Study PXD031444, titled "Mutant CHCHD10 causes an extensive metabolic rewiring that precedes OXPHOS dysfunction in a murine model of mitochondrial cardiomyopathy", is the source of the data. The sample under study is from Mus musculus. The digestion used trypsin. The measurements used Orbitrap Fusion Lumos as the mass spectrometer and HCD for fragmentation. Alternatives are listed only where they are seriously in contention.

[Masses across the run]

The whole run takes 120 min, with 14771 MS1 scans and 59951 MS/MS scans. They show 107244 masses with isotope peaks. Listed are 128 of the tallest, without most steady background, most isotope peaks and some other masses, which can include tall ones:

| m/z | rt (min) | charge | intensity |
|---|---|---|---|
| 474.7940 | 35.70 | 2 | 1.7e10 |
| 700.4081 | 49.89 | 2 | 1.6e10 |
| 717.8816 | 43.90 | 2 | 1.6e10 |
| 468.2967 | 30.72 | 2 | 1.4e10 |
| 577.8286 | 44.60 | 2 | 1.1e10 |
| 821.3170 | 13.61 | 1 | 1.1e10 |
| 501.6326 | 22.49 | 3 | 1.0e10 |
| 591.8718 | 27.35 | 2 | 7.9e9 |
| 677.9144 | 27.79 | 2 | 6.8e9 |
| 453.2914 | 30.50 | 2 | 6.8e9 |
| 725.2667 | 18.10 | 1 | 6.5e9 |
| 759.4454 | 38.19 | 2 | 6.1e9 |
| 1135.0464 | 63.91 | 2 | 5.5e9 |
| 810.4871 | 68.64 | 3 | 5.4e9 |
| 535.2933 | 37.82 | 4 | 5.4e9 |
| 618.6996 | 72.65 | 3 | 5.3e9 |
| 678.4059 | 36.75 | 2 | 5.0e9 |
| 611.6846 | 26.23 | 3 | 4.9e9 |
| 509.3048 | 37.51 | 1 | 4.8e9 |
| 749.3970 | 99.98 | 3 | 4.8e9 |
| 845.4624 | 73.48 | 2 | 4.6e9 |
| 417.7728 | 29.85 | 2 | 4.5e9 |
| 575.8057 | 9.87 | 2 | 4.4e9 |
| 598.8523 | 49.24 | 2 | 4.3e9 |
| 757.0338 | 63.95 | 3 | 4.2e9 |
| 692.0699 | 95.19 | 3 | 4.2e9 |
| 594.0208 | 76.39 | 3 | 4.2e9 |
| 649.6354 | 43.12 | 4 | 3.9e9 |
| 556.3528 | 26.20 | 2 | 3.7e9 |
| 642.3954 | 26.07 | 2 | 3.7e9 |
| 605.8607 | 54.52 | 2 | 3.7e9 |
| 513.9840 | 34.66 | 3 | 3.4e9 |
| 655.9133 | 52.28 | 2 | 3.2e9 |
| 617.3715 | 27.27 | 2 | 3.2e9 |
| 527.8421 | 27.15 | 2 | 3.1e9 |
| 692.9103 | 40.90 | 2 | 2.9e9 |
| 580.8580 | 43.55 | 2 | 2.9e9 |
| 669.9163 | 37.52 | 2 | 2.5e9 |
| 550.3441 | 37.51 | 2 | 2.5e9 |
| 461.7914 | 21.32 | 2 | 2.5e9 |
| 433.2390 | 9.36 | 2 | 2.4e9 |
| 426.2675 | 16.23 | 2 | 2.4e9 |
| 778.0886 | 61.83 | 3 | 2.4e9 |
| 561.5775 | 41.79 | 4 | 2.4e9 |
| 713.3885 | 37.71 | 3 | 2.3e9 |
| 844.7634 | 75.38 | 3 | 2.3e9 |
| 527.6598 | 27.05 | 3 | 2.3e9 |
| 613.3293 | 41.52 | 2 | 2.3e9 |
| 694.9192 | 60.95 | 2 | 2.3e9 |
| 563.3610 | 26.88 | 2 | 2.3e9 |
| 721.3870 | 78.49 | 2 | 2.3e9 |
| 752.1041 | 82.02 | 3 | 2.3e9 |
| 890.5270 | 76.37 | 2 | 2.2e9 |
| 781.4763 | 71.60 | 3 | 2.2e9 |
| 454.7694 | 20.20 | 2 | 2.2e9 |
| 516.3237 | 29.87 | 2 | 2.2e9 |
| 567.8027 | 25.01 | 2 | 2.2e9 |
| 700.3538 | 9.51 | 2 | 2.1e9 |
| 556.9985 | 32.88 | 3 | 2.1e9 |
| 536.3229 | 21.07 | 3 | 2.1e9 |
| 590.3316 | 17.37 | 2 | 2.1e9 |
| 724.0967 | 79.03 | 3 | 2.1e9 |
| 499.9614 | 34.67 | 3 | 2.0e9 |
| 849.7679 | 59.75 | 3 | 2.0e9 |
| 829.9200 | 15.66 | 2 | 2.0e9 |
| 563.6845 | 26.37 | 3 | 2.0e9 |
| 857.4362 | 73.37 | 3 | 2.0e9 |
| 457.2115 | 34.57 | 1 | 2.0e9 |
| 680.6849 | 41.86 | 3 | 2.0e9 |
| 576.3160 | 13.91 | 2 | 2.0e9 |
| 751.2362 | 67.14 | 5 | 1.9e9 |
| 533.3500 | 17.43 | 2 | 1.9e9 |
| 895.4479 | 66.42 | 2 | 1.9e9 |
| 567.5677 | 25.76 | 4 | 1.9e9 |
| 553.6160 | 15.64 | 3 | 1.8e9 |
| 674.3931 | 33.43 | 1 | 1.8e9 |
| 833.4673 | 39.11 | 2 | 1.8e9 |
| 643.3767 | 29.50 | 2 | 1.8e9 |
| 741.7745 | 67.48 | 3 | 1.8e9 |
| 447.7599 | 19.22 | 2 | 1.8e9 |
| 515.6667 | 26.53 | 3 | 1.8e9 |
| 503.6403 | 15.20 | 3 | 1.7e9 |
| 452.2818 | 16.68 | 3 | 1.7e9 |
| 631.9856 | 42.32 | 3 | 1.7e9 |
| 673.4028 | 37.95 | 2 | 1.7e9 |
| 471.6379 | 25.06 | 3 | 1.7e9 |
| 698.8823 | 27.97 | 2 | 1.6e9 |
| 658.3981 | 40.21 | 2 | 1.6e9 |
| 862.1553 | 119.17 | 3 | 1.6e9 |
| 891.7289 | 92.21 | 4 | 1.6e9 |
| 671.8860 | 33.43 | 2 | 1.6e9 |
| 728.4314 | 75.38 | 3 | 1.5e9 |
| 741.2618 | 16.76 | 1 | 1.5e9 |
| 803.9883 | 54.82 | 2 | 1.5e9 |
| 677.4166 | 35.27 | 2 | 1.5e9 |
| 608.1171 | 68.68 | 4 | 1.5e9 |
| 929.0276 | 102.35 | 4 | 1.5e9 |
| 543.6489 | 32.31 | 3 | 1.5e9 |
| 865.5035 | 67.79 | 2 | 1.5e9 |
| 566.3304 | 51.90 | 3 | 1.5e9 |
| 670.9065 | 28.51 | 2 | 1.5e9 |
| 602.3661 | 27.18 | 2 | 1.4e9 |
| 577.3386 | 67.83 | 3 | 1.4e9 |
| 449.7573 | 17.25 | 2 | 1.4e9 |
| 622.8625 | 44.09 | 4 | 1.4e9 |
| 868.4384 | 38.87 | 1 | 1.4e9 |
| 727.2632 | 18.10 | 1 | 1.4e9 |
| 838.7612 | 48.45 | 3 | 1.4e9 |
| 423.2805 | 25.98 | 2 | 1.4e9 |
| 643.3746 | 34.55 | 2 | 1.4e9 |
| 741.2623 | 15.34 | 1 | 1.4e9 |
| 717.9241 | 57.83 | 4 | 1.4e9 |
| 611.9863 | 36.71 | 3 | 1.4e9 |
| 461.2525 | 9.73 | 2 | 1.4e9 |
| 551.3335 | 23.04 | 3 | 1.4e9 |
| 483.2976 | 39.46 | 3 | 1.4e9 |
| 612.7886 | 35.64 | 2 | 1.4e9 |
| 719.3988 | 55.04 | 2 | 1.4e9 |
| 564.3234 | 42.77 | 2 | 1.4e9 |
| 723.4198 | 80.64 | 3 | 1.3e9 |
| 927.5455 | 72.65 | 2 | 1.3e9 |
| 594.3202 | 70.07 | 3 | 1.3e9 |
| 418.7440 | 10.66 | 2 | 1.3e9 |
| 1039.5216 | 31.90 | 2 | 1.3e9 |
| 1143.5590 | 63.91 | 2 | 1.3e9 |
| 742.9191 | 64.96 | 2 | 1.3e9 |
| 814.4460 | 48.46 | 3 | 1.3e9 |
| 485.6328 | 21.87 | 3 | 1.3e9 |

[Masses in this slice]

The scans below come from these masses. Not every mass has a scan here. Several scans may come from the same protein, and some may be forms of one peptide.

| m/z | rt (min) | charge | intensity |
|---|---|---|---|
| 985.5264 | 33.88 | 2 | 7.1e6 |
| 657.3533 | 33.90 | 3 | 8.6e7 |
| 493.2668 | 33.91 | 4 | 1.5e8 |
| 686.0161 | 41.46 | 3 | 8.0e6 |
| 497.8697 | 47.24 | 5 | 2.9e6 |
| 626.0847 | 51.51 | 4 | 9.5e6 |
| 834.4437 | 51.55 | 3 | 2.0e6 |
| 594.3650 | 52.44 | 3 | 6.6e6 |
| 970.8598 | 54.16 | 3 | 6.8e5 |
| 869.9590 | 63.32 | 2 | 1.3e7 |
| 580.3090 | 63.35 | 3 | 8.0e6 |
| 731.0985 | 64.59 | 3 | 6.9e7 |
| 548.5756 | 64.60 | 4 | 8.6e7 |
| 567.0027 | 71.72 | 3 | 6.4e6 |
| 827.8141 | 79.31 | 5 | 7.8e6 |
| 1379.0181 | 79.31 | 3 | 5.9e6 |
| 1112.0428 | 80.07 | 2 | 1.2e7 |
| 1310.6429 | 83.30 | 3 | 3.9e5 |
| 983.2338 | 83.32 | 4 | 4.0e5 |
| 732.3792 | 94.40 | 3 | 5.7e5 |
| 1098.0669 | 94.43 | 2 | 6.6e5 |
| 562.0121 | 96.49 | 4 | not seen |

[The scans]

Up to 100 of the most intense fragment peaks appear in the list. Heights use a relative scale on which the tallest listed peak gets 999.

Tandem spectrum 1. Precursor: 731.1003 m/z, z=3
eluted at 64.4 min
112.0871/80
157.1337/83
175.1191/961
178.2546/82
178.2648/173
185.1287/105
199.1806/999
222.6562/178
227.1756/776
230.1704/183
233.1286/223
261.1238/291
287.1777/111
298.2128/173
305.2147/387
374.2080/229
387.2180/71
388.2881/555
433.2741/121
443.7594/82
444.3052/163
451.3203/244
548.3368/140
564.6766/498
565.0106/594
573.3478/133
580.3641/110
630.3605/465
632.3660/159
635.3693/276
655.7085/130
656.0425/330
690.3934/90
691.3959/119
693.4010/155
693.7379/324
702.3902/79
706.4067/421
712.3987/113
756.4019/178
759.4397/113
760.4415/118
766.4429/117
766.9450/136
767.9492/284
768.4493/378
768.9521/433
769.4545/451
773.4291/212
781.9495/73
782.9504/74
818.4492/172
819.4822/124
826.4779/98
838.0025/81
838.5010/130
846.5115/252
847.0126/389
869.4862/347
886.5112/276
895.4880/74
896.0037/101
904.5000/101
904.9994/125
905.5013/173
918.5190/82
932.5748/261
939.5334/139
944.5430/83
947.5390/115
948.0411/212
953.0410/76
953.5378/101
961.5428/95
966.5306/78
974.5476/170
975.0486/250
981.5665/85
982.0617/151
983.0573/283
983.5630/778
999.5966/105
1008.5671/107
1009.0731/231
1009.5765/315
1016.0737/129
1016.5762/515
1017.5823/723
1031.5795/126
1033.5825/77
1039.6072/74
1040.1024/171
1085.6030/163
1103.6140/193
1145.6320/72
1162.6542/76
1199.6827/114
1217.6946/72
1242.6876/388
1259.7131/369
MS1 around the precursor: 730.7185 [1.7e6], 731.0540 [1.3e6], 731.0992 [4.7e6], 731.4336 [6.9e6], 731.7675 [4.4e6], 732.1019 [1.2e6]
Putative peptide: ILASDK[TMTpro]PYILAEELRR (confidence 0.99)
Fragment matches: imm R-NH3 (112.0871), y1 (175.1191), a2 (199.1806), y3++ (222.6562), b2 (227.1756), y4++ (287.1777), b3 (298.2128), whole tag (305.2147), PYI internal (374.2080), y6++ (387.2180), y7++ (443.7594), y3 (444.3052), y4 (573.3478), y10++ (630.3605), SDK[TMTpro] internal (635.3693), y14+++ (655.7085), y15+++ (693.4010), y15+++ isotope (693.7379), y5 (702.3902), ASDK[TMTpro] internal (706.4067), y6-NH3 (756.4019), y6 (773.4291), y11-NH3++ (838.0025), y11-NH3++ isotope (838.5010), y11++ (846.5115), y11++ isotope (847.0126), y7-NH3 (869.4862), y7 (886.5112), b6 (932.5748), y13++ (947.5390), y13++ isotope (948.0411), y14-NH3++ (974.5476), y14-NH3++ isotope (975.0486), y14++ (983.0573), y8 (999.5966), y15++ (1039.6072), y15++ isotope (1040.1024), y9-NH3 (1145.6320), y9 (1162.6542), y10-NH3 (1242.6876), y10 (1259.7131)

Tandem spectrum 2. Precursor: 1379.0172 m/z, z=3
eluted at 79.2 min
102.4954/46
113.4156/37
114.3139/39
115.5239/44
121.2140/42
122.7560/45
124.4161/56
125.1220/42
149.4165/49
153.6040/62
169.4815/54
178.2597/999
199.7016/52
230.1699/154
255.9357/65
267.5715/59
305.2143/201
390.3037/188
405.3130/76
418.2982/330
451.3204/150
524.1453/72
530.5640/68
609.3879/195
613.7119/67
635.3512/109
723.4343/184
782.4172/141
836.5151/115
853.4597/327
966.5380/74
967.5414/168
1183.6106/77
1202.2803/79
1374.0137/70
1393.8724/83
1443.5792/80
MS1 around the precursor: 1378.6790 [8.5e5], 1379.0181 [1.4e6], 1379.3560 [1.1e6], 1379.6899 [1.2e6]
Putative peptide: [TMTpro]-IGC[Carbamidomethyl]FALSEPGNGSDAGAASTTAREEGDSWVLNGTK[TMTpro] via the M+1 peak (confidence 0.60); alternatively [TMTpro]-IGC[Carbamidomethyl]FALSEPGN[Deamidated]GSDAGAASTTAREEGDSWVLNGTK[TMTpro] (confidence 0.30)
Fragment matches (first sequence): whole tag (305.2143), a1 (390.3037), b1 (418.2982), y1 (451.3204), y3 (609.3879), b3 (635.3512), y4 (723.4343), b4 (782.4172), y5 (836.5151), b5 (853.4597), b6 (966.5380), b6 isotope (967.5414)

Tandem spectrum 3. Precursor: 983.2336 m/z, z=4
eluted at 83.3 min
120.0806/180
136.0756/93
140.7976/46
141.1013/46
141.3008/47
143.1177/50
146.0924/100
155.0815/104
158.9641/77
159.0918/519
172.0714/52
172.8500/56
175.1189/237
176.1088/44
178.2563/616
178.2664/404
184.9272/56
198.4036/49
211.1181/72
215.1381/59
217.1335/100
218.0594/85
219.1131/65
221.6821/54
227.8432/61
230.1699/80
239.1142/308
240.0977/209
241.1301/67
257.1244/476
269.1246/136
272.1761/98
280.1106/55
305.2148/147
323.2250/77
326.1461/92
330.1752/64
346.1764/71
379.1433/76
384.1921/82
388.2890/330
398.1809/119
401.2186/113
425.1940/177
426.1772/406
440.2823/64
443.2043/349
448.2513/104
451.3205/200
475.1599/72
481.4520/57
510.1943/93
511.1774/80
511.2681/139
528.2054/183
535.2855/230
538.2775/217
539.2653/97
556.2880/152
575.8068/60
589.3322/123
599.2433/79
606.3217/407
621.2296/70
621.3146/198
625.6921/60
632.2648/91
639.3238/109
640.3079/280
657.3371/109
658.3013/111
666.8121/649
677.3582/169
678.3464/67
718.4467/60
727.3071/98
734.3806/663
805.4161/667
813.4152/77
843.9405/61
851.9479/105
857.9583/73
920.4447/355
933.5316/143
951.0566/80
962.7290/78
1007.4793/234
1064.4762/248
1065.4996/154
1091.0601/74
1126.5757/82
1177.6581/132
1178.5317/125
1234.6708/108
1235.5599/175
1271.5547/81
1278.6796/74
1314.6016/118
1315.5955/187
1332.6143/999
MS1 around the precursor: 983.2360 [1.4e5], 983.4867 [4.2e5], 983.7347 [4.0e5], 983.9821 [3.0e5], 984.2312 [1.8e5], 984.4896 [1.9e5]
Putative peptide: QQWITPFTNGDK[TMTpro]IGC[Carbamidomethyl]FALSEPGNGSDAGAASTTAR (confidence 0.99)
Fragment matches: imm F (120.0806), PG internal (155.0815), imm W (159.0918), NG internal (172.0714), y1 (175.1189), IT internal (215.1381), GC[Carbamidomethyl] internal (218.0594), FA internal (219.1131), b2-H2O (239.1142), b2-NH3 (240.0977), b2 (257.1244), PGN internal (269.1246), whole tag (305.2148), PGNG internal (326.1461), y3-NH3 (330.1752), TPF internal (346.1764), C[Carbamidomethyl]FA internal (379.1433), WIT internal (401.2186), b3-H2O (425.1940), b3-NH3 (426.1772), b3 (443.2043), y4 (448.2513), PGNGSD internal (528.2054), y5 (535.2855), b4-H2O (538.2775), b4-NH3 (539.2653), b4 (556.2880), y6 (606.3217), PFTNGD internal (632.2648), b5-H2O (639.3238), b5-NH3 (640.3079), b5 (657.3371), y15-NH3++ (658.3013), y15++ (666.8121), y7 (677.3582), GDK[TMTpro]I internal (718.4467), y8 (734.3806), y9 (805.4161), b12-H2O++ (851.9479), y10 (920.4447), y11 (1007.4793), y13 (1178.5317), y14 (1235.5599), y15-H2O (1314.6016), y15-NH3 (1315.5955), y15 (1332.6143)

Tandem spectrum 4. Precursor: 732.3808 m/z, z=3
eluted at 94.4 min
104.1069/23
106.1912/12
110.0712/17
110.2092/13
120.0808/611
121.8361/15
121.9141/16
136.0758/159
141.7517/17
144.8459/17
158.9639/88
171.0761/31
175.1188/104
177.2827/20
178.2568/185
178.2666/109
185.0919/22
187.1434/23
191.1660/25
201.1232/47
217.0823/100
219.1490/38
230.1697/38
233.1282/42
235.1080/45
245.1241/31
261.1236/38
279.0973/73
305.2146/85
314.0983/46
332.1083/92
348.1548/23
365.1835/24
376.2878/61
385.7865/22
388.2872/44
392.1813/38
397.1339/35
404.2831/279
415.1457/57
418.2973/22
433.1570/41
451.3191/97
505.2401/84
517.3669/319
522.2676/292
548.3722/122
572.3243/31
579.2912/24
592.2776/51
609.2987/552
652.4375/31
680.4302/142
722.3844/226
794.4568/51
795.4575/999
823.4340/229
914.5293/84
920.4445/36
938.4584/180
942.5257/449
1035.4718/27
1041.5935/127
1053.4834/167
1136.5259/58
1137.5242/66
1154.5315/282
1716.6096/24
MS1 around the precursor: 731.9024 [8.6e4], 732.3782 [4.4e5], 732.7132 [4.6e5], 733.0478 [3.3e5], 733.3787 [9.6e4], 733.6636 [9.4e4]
Putative peptide: [TMTpro]-VLYDFVTDDTISPYSR (confidence 0.99)
Fragment matches: imm F (120.0808), imm Y (136.0758), y1 (175.1188), SP internal (185.0919), VT internal (201.1232), TD internal (217.0823), PY-CO internal (233.1282), y2-NH3 (245.1241), PY internal (261.1236), YD internal (279.0973), whole tag (305.2146), TDD-H2O internal (314.0983), TDD internal (332.1083), SPY internal (348.1548), a1 (376.2878), LYD internal (392.1813), b1 (404.2831), TDDT internal (433.1570), y4-NH3 (505.2401), b2 (517.3669), y4 (522.2676), y5-NH3 (592.2776), y5 (609.2987), a3 (652.4375), b3 (680.4302), y6 (722.3844), b4 (795.4575), y7 (823.4340), a5 (914.5293), y8-H2O (920.4445), y8 (938.4584), b5 (942.5257), y9-H2O (1035.4718), b6 (1041.5935), y9 (1053.4834), y10-H2O (1136.5259), y10-H2O isotope (1137.5242), y10 (1154.5315)

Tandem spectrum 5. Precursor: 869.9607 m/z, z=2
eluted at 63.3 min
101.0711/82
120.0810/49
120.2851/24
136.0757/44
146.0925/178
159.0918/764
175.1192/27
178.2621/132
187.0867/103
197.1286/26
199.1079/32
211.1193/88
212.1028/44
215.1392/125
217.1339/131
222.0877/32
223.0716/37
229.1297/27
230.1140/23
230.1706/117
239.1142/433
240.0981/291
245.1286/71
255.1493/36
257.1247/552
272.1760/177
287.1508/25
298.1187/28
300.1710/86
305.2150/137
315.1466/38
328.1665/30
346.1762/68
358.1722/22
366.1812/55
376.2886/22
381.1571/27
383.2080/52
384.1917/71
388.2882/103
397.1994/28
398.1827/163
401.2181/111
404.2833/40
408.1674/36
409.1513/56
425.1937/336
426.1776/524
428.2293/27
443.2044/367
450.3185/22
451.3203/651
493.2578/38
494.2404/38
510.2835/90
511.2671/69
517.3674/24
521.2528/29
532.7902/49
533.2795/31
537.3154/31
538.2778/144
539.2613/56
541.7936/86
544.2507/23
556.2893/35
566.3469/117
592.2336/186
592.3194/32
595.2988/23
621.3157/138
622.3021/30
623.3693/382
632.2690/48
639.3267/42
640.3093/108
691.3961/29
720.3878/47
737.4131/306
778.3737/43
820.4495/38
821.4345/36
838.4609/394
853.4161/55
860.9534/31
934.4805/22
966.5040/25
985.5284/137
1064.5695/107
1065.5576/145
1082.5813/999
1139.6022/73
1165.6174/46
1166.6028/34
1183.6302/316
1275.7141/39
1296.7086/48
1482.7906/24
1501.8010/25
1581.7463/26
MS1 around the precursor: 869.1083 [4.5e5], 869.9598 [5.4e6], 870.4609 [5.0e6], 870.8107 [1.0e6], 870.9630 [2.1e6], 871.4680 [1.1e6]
Against scan 3, this peptide measures about 2191.00 Da lighter. The peaks in common include that scan's b2, b3 and b4.
Putative peptide: QQWITPFTNGDK[TMTpro] (confidence 0.99)
Fragment matches: a1 (101.0711), imm F (120.0810), imm W (159.0918), IT-H2O internal (197.1286), TP internal (199.1079), IT internal (215.1392), PF-CO internal (217.1339), a2 (229.1297), b2-H2O (239.1142), b2-NH3 (240.0981), PF internal (245.1286), b2 (257.1247), WI-CO internal (272.1760), QW-CO internal (287.1508), WI internal (300.1710), whole tag (305.2150), QW internal (315.1466), TPF-H2O internal (328.1665), TPF internal (346.1762), WIT-H2O internal (383.2080), WIT internal (401.2181), b3-H2O (425.1937), b3-NH3 (426.1776), QWI internal (428.2293), b3 (443.2044), y1 (451.3203), y7-H2O++ (532.7902), y7-NH3++ (533.2795), b4-H2O (538.2778), b4-NH3 (539.2613), y7++ (541.7936), b4 (556.2893), y2 (566.3469), y8++ (592.3194), y3 (623.3693), PFTNGD internal (632.2690), b5-H2O (639.3267), b5-NH3 (640.3093), y4-NH3 (720.3878), y4 (737.4131), y5-H2O (820.4495), y5-NH3 (821.4345), y5 (838.4609), prec-H2O++ (860.9534), y6 (985.5284), y7-H2O (1064.5695), y7-NH3 (1065.5576), y7 (1082.5813), y8-H2O (1165.6174), y8-NH3 (1166.6028), y8 (1183.6302), y9 (1296.7086), y10 (1482.7906)

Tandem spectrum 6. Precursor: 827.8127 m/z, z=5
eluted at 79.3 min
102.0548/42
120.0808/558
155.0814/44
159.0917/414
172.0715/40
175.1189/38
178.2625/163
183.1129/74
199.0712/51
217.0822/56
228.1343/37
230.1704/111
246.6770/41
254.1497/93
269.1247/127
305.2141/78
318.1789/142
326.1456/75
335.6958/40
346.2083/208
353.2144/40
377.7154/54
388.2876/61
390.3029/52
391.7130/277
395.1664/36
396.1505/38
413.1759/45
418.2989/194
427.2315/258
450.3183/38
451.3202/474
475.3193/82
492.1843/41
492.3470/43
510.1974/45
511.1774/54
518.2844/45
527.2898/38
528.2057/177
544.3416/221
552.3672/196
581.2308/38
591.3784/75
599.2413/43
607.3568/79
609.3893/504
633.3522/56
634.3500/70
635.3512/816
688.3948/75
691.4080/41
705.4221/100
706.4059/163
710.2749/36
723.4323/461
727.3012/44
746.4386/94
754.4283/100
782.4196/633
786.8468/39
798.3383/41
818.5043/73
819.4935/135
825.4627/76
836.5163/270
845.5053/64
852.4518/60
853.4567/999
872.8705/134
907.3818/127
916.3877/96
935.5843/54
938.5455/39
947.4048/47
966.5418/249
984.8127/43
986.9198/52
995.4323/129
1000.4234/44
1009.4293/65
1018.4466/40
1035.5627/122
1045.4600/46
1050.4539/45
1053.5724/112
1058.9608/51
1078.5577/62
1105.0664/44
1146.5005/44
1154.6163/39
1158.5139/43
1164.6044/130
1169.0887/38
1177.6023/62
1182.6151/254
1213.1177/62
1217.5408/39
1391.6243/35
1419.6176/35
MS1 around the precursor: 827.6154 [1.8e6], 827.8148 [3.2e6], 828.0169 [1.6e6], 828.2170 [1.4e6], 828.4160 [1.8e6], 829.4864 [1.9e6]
Putative peptide: [TMTpro]-IGC[Carbamidomethyl]FALSEPGN[Deamidated]GSDAGAASTTAREEGDSWVLNGTK[TMTpro] (confidence 0.50); alternatively [TMTpro]-IGC[Carbamidomethyl]FALSEPGNGSDAGAASTTAREEGDSWVLNGTK[TMTpro] via the M+1 peak (confidence 0.35)
Fragment matches (first sequence): imm E (102.0548), imm F (120.0808), PG internal (155.0814), imm W (159.0917), NG internal (172.0715), SE-H2O internal (199.0712), SE internal (217.0822), LN internal (228.1343), whole tag (305.2141), y4-H2O++ (353.2144), a1 (390.3029), b1 (418.2989), y1 (451.3202), b2 (475.3193), y2 (552.3672), y3-H2O (591.3784), a3 (607.3568), y3 (609.3893), b3 (635.3512), y4-H2O (705.4221), y4-NH3 (706.4059), y4 (723.4323), a4 (754.4283), b4 (782.4196), y5-H2O (818.5043), y5-NH3 (819.4935), a5 (825.4627), y5 (836.5163), b5 (853.4567), y6 (935.5843), a6 (938.5455), b6 (966.5418), b7-H2O (1035.5627), b7 (1053.5724), y18-NH3++ (1105.0664), a8 (1154.6163), b8-H2O (1164.6044), y20-NH3++ (1169.0887), y20++ (1177.6023), b8 (1182.6151), y21++ (1213.1177)

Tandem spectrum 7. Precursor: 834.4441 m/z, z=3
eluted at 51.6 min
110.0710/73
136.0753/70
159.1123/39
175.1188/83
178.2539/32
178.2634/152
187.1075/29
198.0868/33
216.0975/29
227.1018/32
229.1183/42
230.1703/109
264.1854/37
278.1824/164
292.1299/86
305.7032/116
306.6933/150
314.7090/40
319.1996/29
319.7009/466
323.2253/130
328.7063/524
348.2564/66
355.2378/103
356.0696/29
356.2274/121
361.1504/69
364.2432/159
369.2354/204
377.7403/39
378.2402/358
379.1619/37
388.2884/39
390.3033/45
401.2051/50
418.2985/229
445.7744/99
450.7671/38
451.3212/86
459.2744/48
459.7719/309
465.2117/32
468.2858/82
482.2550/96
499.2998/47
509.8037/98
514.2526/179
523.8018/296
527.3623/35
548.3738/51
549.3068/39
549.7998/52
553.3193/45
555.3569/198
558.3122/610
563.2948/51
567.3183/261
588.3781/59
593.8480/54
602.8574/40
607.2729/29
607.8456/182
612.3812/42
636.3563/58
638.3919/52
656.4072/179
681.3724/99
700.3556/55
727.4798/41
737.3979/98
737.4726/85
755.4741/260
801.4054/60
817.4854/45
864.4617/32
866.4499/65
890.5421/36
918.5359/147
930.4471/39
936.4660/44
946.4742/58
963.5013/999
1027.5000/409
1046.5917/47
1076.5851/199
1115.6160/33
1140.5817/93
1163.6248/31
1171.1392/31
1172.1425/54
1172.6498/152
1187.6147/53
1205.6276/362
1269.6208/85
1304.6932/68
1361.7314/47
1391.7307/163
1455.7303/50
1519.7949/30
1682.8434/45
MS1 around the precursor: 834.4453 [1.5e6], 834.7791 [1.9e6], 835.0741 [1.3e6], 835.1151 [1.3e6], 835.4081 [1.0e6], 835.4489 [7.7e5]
Putative peptide: [TMTpro]-LHTVYQSVELPETHQM[Oxidation]LR (confidence 0.99)
Fragment matches: imm H (110.0710), imm Y (136.0753), SV-CO internal (159.1123), y1 (175.1188), SV internal (187.1075), QS-H2O internal (198.0868), QS internal (216.0975), PE internal (227.1018), VE internal (229.1183), b2++ (278.1824), YQ internal (292.1299), b3-H2O++ (319.7009), b3++ (328.7063), YQS-H2O internal (361.1504), b4-H2O++ (369.2354), b4++ (378.2402), YQS internal (379.1619), a1 (390.3033), y6++ (401.2051), b1 (418.2985), b5-H2O++ (450.7671), b5++ (459.7719), PETH internal (465.2117), y8-CH4SO++ (482.2550), y4-CH4SO (499.2998), y8++ (514.2526), b6++ (523.8018), a2 (527.3623), b2 (555.3569), b7-H2O++ (558.3122), y4 (563.2948), b7++ (567.3183), b8-H2O++ (607.8456), y5-CH4SO (636.3563), b3-H2O (638.3919), b3 (656.4072), b9++ (681.3724), y5 (700.3556), a4 (727.4798), b4 (755.4741), y6 (801.4054), y7-CH4SO (866.4499), a5 (890.5421), b5 (918.5359), y7 (930.4471), y8-CH4SO (963.5013), y8 (1027.5000), b6 (1046.5917), y9-CH4SO (1076.5851), b7-H2O (1115.6160), y9 (1140.5817), y10-CH4SO (1205.6276), y10 (1269.6208), y11-CH4SO (1304.6932), b9 (1361.7314), y12-CH4SO (1391.7307), y12 (1455.7303), y13-CH4SO (1519.7949), y14-CH4SO (1682.8434)

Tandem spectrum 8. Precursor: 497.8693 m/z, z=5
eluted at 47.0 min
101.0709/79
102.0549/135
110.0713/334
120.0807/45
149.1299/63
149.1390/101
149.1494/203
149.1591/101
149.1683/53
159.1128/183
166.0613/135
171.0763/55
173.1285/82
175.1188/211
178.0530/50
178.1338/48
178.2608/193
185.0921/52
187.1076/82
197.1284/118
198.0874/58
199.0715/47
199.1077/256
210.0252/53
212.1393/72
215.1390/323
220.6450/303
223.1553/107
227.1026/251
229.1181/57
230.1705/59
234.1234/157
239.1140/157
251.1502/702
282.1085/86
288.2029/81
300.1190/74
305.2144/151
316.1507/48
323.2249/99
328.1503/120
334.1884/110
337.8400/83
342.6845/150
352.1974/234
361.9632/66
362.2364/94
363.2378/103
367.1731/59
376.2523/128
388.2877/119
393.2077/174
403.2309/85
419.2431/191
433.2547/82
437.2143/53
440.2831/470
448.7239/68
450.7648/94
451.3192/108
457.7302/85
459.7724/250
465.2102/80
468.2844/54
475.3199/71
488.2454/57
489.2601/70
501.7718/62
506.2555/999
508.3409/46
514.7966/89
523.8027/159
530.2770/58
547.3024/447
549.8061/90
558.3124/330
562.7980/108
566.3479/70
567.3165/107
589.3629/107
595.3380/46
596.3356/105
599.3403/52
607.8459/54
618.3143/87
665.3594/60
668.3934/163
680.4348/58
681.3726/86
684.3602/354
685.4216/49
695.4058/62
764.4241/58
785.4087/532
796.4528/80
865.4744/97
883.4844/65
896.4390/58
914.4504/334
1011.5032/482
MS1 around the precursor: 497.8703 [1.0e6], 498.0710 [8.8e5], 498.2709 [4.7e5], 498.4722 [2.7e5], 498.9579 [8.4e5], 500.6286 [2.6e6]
Against scan 7, this peptide measures about 16.00 Da lighter. Shared peaks include that scan's b5++, b6++, b7++, b9++ and y1. Shifted by that mass, divided by the ion's charge: scan 7's y4 to 547.3024, y5 to 684.3602, y6 to 785.4087, y6++ to 393.2077, y7 to 914.4504.
Putative peptide: [TMTpro]-LHTVYQSVELPETHQMLR (confidence 0.99)
Fragment matches: imm Q (101.0709), imm E (102.0549), imm H (110.0713), SV-CO internal (159.1128), y1 (175.1188), SV internal (187.1076), PE-CO internal (199.1077), PE internal (227.1026), VE internal (229.1181), HT internal (239.1140), y2 (288.2029), whole tag (305.2144), SVE internal (316.1507), PET internal (328.1503), y8+++ (337.8400), y5++ (342.6845), THQ internal (367.1731), y6++ (393.2077), y3 (419.2431), y7-H2O++ (448.7239), b5-H2O++ (450.7648), y7++ (457.7302), b5++ (459.7724), PETH internal (465.2102), y8++ (506.2555), b6-H2O++ (514.7966), b6++ (523.8027), y4-NH3 (530.2770), y4 (547.3024), b7-H2O++ (558.3124), y9++ (562.7980), b7++ (567.3165), b8-H2O++ (607.8459), y10-H2O++ (618.3143), b9++ (681.3726), y5 (684.3602), y6 (785.4087), y7-H2O (896.4390), y7 (914.4504), y8 (1011.5032)

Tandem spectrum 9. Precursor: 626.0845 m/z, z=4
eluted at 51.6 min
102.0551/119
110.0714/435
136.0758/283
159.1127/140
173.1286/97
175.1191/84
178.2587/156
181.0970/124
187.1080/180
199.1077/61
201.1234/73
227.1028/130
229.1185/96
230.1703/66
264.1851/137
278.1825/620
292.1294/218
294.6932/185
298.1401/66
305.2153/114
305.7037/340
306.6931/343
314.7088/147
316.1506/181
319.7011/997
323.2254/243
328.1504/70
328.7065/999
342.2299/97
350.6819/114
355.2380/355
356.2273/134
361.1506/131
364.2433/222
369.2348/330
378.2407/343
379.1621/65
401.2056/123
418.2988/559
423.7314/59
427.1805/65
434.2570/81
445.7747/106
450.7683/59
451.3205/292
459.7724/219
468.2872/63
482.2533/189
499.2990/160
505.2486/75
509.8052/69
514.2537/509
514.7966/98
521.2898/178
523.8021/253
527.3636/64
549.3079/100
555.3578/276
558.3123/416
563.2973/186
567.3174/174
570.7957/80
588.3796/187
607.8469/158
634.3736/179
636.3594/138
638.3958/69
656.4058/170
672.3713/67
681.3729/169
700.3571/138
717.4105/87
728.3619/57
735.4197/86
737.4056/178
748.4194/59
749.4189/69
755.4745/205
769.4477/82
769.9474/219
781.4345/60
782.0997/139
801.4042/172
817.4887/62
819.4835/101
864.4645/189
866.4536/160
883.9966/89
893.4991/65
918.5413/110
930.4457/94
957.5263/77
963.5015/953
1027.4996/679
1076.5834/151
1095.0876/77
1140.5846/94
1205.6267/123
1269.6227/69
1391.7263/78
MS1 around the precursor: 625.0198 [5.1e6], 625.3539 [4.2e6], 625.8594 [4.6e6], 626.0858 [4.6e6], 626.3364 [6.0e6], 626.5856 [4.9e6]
The same neutral mass as scan 7, in a different charge state and at about the same time. The peaks in common include that scan's y5, y6, y6++, y7, y8, y8++, y9 and y10.
Putative peptide: [TMTpro]-LHTVYQSVELPETHQM[Oxidation]LR (confidence 0.99)
Fragment matches: imm E (102.0551), imm H (110.0714), imm Y (136.0758), SV-CO internal (159.1127), TV-CO internal (173.1286), y1 (175.1191), SV internal (187.1080), PE-CO internal (199.1077), TV internal (201.1234), PE internal (227.1028), VE internal (229.1185), b2++ (278.1825), YQ internal (292.1294), SVE-H2O internal (298.1401), whole tag (305.2153), SVE internal (316.1506), b3-H2O++ (319.7011), PET internal (328.1504), b3++ (328.7065), y5++ (350.6819), YQS-H2O internal (361.1506), b4-H2O++ (369.2348), b4++ (378.2407), YQS internal (379.1621), y6++ (401.2056), b1 (418.2988), b5-H2O++ (450.7683), b5++ (459.7724), y8-CH4SO++ (482.2533), y4-CH4SO (499.2990), y8-H2O++ (505.2486), y8++ (514.2537), b6-H2O++ (514.7966), b6++ (523.8021), a2 (527.3636), b2 (555.3578), b7-H2O++ (558.3123), y4 (563.2973), b7++ (567.3174), y9++ (570.7957), b8-H2O++ (607.8469), y5-CH4SO (636.3594), b3-H2O (638.3958), b3 (656.4058), b9-H2O++ (672.3713), b9++ (681.3729), y5 (700.3571), y12++ (728.3619), y6-CH4SO (737.4056), b4 (755.4745), y6 (801.4042), y7-CH4SO (866.4536), b5 (918.5413), y7 (930.4457), y8-CH4SO (963.5015), y8 (1027.4996), y9-CH4SO (1076.5834), y9 (1140.5846), y10-CH4SO (1205.6267), y10 (1269.6227), y12-CH4SO (1391.7263)

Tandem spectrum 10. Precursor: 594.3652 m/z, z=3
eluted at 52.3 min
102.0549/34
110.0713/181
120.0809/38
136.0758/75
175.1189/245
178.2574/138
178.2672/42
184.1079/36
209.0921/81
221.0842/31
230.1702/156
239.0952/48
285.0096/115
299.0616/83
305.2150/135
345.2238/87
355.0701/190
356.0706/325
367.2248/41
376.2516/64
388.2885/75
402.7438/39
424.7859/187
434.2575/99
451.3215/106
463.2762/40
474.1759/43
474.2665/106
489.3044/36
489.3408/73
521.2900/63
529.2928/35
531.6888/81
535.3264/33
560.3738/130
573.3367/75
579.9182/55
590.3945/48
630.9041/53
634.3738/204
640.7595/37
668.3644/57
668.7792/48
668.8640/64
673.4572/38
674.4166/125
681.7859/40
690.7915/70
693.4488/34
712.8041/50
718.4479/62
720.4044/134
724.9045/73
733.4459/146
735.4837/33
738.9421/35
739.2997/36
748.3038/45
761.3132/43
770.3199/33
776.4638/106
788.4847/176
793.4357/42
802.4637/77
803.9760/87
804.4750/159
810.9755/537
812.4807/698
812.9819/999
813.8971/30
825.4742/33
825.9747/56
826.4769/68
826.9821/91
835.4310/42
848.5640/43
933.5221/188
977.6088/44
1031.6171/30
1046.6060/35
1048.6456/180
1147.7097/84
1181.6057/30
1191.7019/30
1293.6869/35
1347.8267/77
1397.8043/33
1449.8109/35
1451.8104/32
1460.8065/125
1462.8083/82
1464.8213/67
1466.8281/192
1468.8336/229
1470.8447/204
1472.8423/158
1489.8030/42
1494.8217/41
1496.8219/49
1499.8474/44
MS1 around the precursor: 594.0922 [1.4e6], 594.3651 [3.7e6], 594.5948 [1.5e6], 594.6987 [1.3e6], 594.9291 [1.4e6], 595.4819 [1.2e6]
Putative peptide: [TMTpro]-ESLVAEIQK[TMTpro]R (confidence 0.99)
Fragment matches: imm E (102.0549), y1 (175.1189), whole tag (305.2150), y4++ (424.7859), b1 (434.2575), y5++ (489.3044), b2 (521.2900), y2-NH3 (590.3945), y8++ (630.9041), b3 (634.3738), y9++ (674.4166), y3-NH3 (718.4479), b4 (733.4459), y3 (735.4837), b5 (804.4750), y4 (848.5640), b6 (933.5221), y5 (977.6088), y6-NH3 (1031.6171), b7 (1046.6060), y6 (1048.6456), y7 (1147.7097), y9 (1347.8267)

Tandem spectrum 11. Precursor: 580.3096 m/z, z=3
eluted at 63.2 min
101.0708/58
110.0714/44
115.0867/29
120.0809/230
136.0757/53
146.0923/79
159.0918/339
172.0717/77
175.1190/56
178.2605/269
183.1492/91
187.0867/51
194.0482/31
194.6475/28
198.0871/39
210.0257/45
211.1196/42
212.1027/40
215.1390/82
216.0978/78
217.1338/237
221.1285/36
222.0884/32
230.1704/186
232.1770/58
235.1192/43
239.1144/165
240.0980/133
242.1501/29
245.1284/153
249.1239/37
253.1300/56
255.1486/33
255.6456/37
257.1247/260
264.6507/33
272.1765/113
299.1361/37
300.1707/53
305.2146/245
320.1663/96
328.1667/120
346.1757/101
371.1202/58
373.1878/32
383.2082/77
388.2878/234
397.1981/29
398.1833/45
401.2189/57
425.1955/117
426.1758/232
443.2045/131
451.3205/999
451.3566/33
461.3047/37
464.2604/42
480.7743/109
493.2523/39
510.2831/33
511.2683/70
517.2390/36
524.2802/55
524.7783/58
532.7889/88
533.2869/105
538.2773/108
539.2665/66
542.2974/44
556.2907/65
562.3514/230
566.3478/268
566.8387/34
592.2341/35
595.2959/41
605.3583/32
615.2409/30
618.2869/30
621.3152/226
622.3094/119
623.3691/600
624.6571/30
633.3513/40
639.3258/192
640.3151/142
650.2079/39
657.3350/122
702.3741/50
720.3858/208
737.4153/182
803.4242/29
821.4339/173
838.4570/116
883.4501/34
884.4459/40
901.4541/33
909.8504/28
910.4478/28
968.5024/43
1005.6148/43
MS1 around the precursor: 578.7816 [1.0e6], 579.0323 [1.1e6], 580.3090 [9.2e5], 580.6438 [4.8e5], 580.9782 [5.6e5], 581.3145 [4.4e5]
The same neutral mass as scan 5, at another charge and at about the same time. Recurring here: that scan's b2, b3, b4, y1, y2, y3, y4 and y5.
Putative peptide: QQWITPFTNGDK[TMTpro] (confidence 0.99)
Fragment matches: a1 (101.0708), imm F (120.0809), imm W (159.0918), NG internal (172.0717), TN-H2O internal (198.0871), IT internal (215.1390), TN internal (216.0978), PF-CO internal (217.1338), FT-CO internal (221.1285), b2-H2O (239.1144), b2-NH3 (240.0980), PF internal (245.1284), FT internal (249.1239), b2 (257.1247), WI-CO internal (272.1765), WI internal (300.1707), whole tag (305.2146), TPF-H2O internal (328.1667), TPF internal (346.1757), WIT-H2O internal (383.2082), WIT internal (401.2189), b3-H2O (425.1955), b3-NH3 (426.1758), b3 (443.2045), y1 (451.3205), PFTNG internal (517.2390), y7-H2O++ (532.7889), y7-H2O++ isotope (533.2869), b4-H2O (538.2773), b4-NH3 (539.2665), b4 (556.2907), y2 (566.3478), y3-H2O (605.3583), y3 (623.3691), b5-H2O (639.3258), b5-NH3 (640.3151), b5 (657.3350), y4-NH3 (720.3858), y4 (737.4153), y5-NH3 (821.4339), y5 (838.4570), b7-H2O (883.4501), b7 (901.4541), y6-NH3 (968.5024)

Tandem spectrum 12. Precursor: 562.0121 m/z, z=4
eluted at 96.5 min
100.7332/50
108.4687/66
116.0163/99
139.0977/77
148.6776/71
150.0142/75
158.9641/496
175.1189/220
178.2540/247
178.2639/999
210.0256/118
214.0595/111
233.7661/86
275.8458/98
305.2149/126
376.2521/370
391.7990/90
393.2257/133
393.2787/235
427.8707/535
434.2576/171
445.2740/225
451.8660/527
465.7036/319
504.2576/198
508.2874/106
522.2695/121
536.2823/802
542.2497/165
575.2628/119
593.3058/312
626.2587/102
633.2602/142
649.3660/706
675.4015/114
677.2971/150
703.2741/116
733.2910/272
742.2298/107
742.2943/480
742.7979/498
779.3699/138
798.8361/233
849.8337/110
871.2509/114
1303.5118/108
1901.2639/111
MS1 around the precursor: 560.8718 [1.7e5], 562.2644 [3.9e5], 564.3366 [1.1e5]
Putative peptide: [TMTpro]-AC[Carbamidomethyl]LISMGYDLGEAEFAR + a calcium ion in place of two protons (+37.947 Da) (site open) (confidence 0.90)
Fragment matches: y1 (175.1189), whole tag (305.2149), b1 (376.2521), y3 (393.2257), y4-H2O (504.2576), a2 (508.2874), y4 (522.2695), b2 (536.2823), y5 (593.3058), y11++ (633.2602), b3 (649.3660), y13-H2O++ (733.2910), y13++ (742.2943), y13++ isotope (742.7979), y7 (779.3699), y14++ (798.8361)

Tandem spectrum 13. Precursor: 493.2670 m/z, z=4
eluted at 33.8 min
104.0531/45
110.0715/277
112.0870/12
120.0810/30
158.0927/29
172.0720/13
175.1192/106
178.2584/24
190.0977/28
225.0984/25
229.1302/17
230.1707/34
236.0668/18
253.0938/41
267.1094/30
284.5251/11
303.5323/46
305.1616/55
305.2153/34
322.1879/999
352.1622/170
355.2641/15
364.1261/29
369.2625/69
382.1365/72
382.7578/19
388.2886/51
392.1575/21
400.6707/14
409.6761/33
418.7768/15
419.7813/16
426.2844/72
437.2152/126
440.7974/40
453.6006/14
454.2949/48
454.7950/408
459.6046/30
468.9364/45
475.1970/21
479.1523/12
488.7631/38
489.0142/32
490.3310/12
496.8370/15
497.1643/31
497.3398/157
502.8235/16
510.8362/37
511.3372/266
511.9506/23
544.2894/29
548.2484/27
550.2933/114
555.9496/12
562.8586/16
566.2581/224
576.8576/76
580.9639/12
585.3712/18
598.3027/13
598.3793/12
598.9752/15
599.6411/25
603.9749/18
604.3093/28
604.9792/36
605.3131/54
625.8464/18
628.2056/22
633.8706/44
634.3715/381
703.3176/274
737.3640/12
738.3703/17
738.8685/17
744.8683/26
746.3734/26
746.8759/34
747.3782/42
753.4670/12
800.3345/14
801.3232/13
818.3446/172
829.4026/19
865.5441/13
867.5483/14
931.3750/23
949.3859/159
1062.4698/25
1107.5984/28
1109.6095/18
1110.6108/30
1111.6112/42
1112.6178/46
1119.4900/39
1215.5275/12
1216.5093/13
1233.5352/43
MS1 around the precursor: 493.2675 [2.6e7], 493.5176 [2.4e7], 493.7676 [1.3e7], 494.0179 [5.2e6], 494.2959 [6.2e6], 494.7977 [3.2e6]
Putative peptide: [TMTpro]-K[TMTpro]NGLMDHEDFR (confidence 0.99)
Fragment matches: imm M (104.0531), imm H (110.0715), imm R-NH3 (112.0870), imm F (120.0810), y1-NH3 (158.0927), NG internal (172.0720), y1 (175.1192), DH-CO internal (225.0984), DH internal (253.0938), HE internal (267.1094), y2-NH3 (305.1616), whole tag (305.2153), y2 (322.1879), y5++ (352.1622), DHE-H2O internal (364.1261), b1++ (369.2625), DHE internal (382.1365), y6-H2O++ (400.6707), y6++ (409.6761), b2++ (426.2844), y3 (437.2152), b3++ (454.7950), b7+++ (468.9364), y7++ (475.1970), prec-H2O++++ (488.7631), prec-NH3++++ (489.0142), DHED internal (497.1643), b4-NH3++ (502.8235), b4++ (511.3372), b8+++ (511.9506), y4-H2O (548.2484), b9+++ (550.2933), y4 (566.2581), b5++ (576.8576), b6++ (634.3715), y5 (703.3176), y6-H2O (800.3345), y6-NH3 (801.3232), y6 (818.3446), y7-H2O (931.3750), y7 (949.3859), y8 (1062.4698), y9 (1119.4900), y10-H2O (1215.5275), y10-NH3 (1216.5093), y10 (1233.5352)

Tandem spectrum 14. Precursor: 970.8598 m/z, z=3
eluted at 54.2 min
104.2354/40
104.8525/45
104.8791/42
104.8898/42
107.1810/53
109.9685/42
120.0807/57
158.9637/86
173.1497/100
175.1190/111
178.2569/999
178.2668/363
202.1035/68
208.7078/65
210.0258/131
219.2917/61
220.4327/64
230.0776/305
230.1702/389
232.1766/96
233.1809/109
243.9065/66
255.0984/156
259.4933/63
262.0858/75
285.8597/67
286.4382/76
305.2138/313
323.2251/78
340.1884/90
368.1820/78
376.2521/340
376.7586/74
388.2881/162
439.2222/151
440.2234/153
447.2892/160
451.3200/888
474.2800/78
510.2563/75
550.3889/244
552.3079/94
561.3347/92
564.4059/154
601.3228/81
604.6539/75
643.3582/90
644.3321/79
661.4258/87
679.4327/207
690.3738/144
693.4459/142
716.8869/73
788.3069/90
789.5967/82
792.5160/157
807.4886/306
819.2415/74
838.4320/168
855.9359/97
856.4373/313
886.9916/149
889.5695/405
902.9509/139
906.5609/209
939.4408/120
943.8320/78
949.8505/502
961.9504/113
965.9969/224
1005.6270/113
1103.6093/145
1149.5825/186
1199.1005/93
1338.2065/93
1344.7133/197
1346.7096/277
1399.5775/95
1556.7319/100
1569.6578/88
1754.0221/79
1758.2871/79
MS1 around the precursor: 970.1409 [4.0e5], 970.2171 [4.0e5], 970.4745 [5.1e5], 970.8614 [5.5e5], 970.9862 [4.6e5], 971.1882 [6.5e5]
Putative peptide: no confident match

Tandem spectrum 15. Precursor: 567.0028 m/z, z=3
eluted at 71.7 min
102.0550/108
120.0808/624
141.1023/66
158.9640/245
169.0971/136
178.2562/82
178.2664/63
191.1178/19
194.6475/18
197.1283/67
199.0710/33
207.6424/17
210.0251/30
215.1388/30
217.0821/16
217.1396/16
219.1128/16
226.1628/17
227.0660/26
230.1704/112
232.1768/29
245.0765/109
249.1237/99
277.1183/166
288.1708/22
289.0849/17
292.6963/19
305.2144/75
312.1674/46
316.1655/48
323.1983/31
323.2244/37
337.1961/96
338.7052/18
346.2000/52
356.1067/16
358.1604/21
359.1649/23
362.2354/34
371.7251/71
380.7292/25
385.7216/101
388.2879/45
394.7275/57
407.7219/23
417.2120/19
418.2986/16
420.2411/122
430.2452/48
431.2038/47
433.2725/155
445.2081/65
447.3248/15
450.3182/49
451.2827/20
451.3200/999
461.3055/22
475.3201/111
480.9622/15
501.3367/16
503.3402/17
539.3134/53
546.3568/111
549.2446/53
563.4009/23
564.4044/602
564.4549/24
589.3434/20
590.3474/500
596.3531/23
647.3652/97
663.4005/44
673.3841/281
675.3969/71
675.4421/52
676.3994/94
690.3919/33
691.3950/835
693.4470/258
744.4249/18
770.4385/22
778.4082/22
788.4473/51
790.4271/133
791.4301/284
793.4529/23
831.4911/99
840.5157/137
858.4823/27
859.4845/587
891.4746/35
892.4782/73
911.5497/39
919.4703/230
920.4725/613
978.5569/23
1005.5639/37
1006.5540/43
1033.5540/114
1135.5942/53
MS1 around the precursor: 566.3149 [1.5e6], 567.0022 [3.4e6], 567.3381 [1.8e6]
Putative peptide: [TMTpro]-GLDTPAFELK[TMTpro] (confidence 0.99)
Fragment matches: imm E (102.0550), imm F (120.0808), PA-CO internal (141.1023), PA internal (169.0971), AF-CO internal (191.1178), DT-H2O internal (199.0710), DT internal (217.0821), AF internal (219.1128), y1++ (226.1628), FE-CO internal (249.1237), FE internal (277.1183), whole tag (305.2144), PAF internal (316.1655), b1 (362.2354), TPAF internal (417.2120), PAFE internal (445.2081), a2 (447.3248), y1 (451.3200), b2 (475.3201), y2 (564.4044), b3 (590.3474), a4 (663.4005), b4-H2O (673.3841), y3-H2O (675.4421), b4 (691.3950), y3 (693.4470), b5-H2O (770.4385), b5 (788.4473), a6 (831.4911), y4 (840.5157), b6 (859.4845), y5 (911.5497), a7 (978.5569), b7 (1006.5540), b8 (1135.5942)

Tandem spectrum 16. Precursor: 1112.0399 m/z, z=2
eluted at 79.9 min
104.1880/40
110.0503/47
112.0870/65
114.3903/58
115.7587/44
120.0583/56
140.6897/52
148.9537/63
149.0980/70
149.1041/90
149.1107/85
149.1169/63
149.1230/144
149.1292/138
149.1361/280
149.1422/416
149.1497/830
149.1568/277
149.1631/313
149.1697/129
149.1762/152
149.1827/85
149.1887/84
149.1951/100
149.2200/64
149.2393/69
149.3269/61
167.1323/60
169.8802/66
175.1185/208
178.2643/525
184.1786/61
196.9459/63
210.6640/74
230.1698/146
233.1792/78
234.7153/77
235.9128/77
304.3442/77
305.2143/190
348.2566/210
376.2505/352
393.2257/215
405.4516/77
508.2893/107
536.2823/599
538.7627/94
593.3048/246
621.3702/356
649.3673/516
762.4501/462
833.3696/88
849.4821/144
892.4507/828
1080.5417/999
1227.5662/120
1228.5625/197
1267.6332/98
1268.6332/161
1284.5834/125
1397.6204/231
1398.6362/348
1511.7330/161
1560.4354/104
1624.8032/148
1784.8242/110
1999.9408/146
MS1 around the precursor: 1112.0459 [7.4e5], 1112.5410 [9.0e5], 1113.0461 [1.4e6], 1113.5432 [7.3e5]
Against scan 12, the neutral mass is about 21.95 Da lighter. The peaks in common include scan 12's b1, b2, b3, y1, y3 and y5.
Putative peptide: [TMTpro]-AC[Carbamidomethyl]LISM[Oxidation]GYDLGEAEFAR (confidence 0.99)
Fragment matches: imm R-NH3 (112.0870), y1 (175.1185), whole tag (305.2143), a1 (348.2566), b1 (376.2505), y3 (393.2257), a2 (508.2893), b2 (536.2823), y5 (593.3048), a3 (621.3702), b3 (649.3673), b4 (762.4501), b5 (849.4821), y8 (892.4507), y11 (1227.5662), b9-CH4SO (1267.6332)

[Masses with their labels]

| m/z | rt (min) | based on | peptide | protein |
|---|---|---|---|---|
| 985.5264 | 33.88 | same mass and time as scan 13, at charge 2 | [TMTpro]-K[TMTpro]NGLMDHEDFR | Actn2 |
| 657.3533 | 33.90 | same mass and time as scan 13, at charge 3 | [TMTpro]-K[TMTpro]NGLMDHEDFR | Actn2 |
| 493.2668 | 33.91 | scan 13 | [TMTpro]-K[TMTpro]NGLMDHEDFR | Actn2 |
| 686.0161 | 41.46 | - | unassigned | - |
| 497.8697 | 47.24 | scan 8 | [TMTpro]-LHTVYQSVELPETHQMLR | Acads |
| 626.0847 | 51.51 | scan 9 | [TMTpro]-LHTVYQSVELPETHQM[Oxidation]LR | Acads |
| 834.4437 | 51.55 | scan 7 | [TMTpro]-LHTVYQSVELPETHQM[Oxidation]LR | Acads |
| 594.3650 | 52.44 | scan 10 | [TMTpro]-ESLVAEIQK[TMTpro]R | Hars2 |
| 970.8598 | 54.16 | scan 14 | unassigned | - |
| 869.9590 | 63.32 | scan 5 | QQWITPFTNGDK[TMTpro] | Acads |
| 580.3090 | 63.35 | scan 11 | QQWITPFTNGDK[TMTpro] | Acads |
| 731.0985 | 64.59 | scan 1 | ILASDK[TMTpro]PYILAEELRR | Actn2 |
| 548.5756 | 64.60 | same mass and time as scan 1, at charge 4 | ILASDK[TMTpro]PYILAEELRR | Actn2 |
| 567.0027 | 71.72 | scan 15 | [TMTpro]-GLDTPAFELK[TMTpro] | Hars2 |
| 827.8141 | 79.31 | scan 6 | [TMTpro]-IGC[Carbamidomethyl]FALSEPGN[Deamidated]GSDAGAASTTAREEGDSWVLNGTK[TMTpro] (uncertain) | Acads |
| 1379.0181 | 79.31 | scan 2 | [TMTpro]-IGC[Carbamidomethyl]FALSEPGNGSDAGAASTTAREEGDSWVLNGTK[TMTpro] via the M+1 peak (uncertain) | Acads |
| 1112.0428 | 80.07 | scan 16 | [TMTpro]-AC[Carbamidomethyl]LISM[Oxidation]GYDLGEAEFAR | Actn2 |
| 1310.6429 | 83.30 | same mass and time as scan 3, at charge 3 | QQWITPFTNGDK[TMTpro]IGC[Carbamidomethyl]FALSEPGNGSDAGAASTTAR | Acads |
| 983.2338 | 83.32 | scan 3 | QQWITPFTNGDK[TMTpro]IGC[Carbamidomethyl]FALSEPGNGSDAGAASTTAR | Acads |
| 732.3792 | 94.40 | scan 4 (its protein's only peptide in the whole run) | [TMTpro]-VLYDFVTDDTISPYSR | Degs1 (rests on one peptide) |
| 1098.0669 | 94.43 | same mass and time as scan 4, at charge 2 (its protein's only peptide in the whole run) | [TMTpro]-VLYDFVTDDTISPYSR | Degs1 (rests on one peptide) |
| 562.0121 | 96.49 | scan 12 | [TMTpro]-AC[Carbamidomethyl]LISMGYDLGEAEFAR plus a calcium ion in place of two protons (+37.947 Da), site not determined | Actn2 |

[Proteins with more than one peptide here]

- Scans 1, 12, 13 and 16: 3 peptides of Alpha-actinin-2 (Actn2, Q9JI91). These scans cover residues 769-796 and 837-852 of its 894 residues.
- Scans 2, 3, 5, 6, 7, 8, 9 and 11: 4 peptides of Short-chain specific acyl-CoA dehydrogenase, mitochondrial (Acads, Q07417). These scans cover residues 25-42 and 137-183 of its 412 residues.
- Scans 10 and 15: 2 peptides of Histidine--tRNA ligase, mitochondrial (Hars2, Q99KK9). These scans cover residues 91-100 and 492-501 of its 505 residues.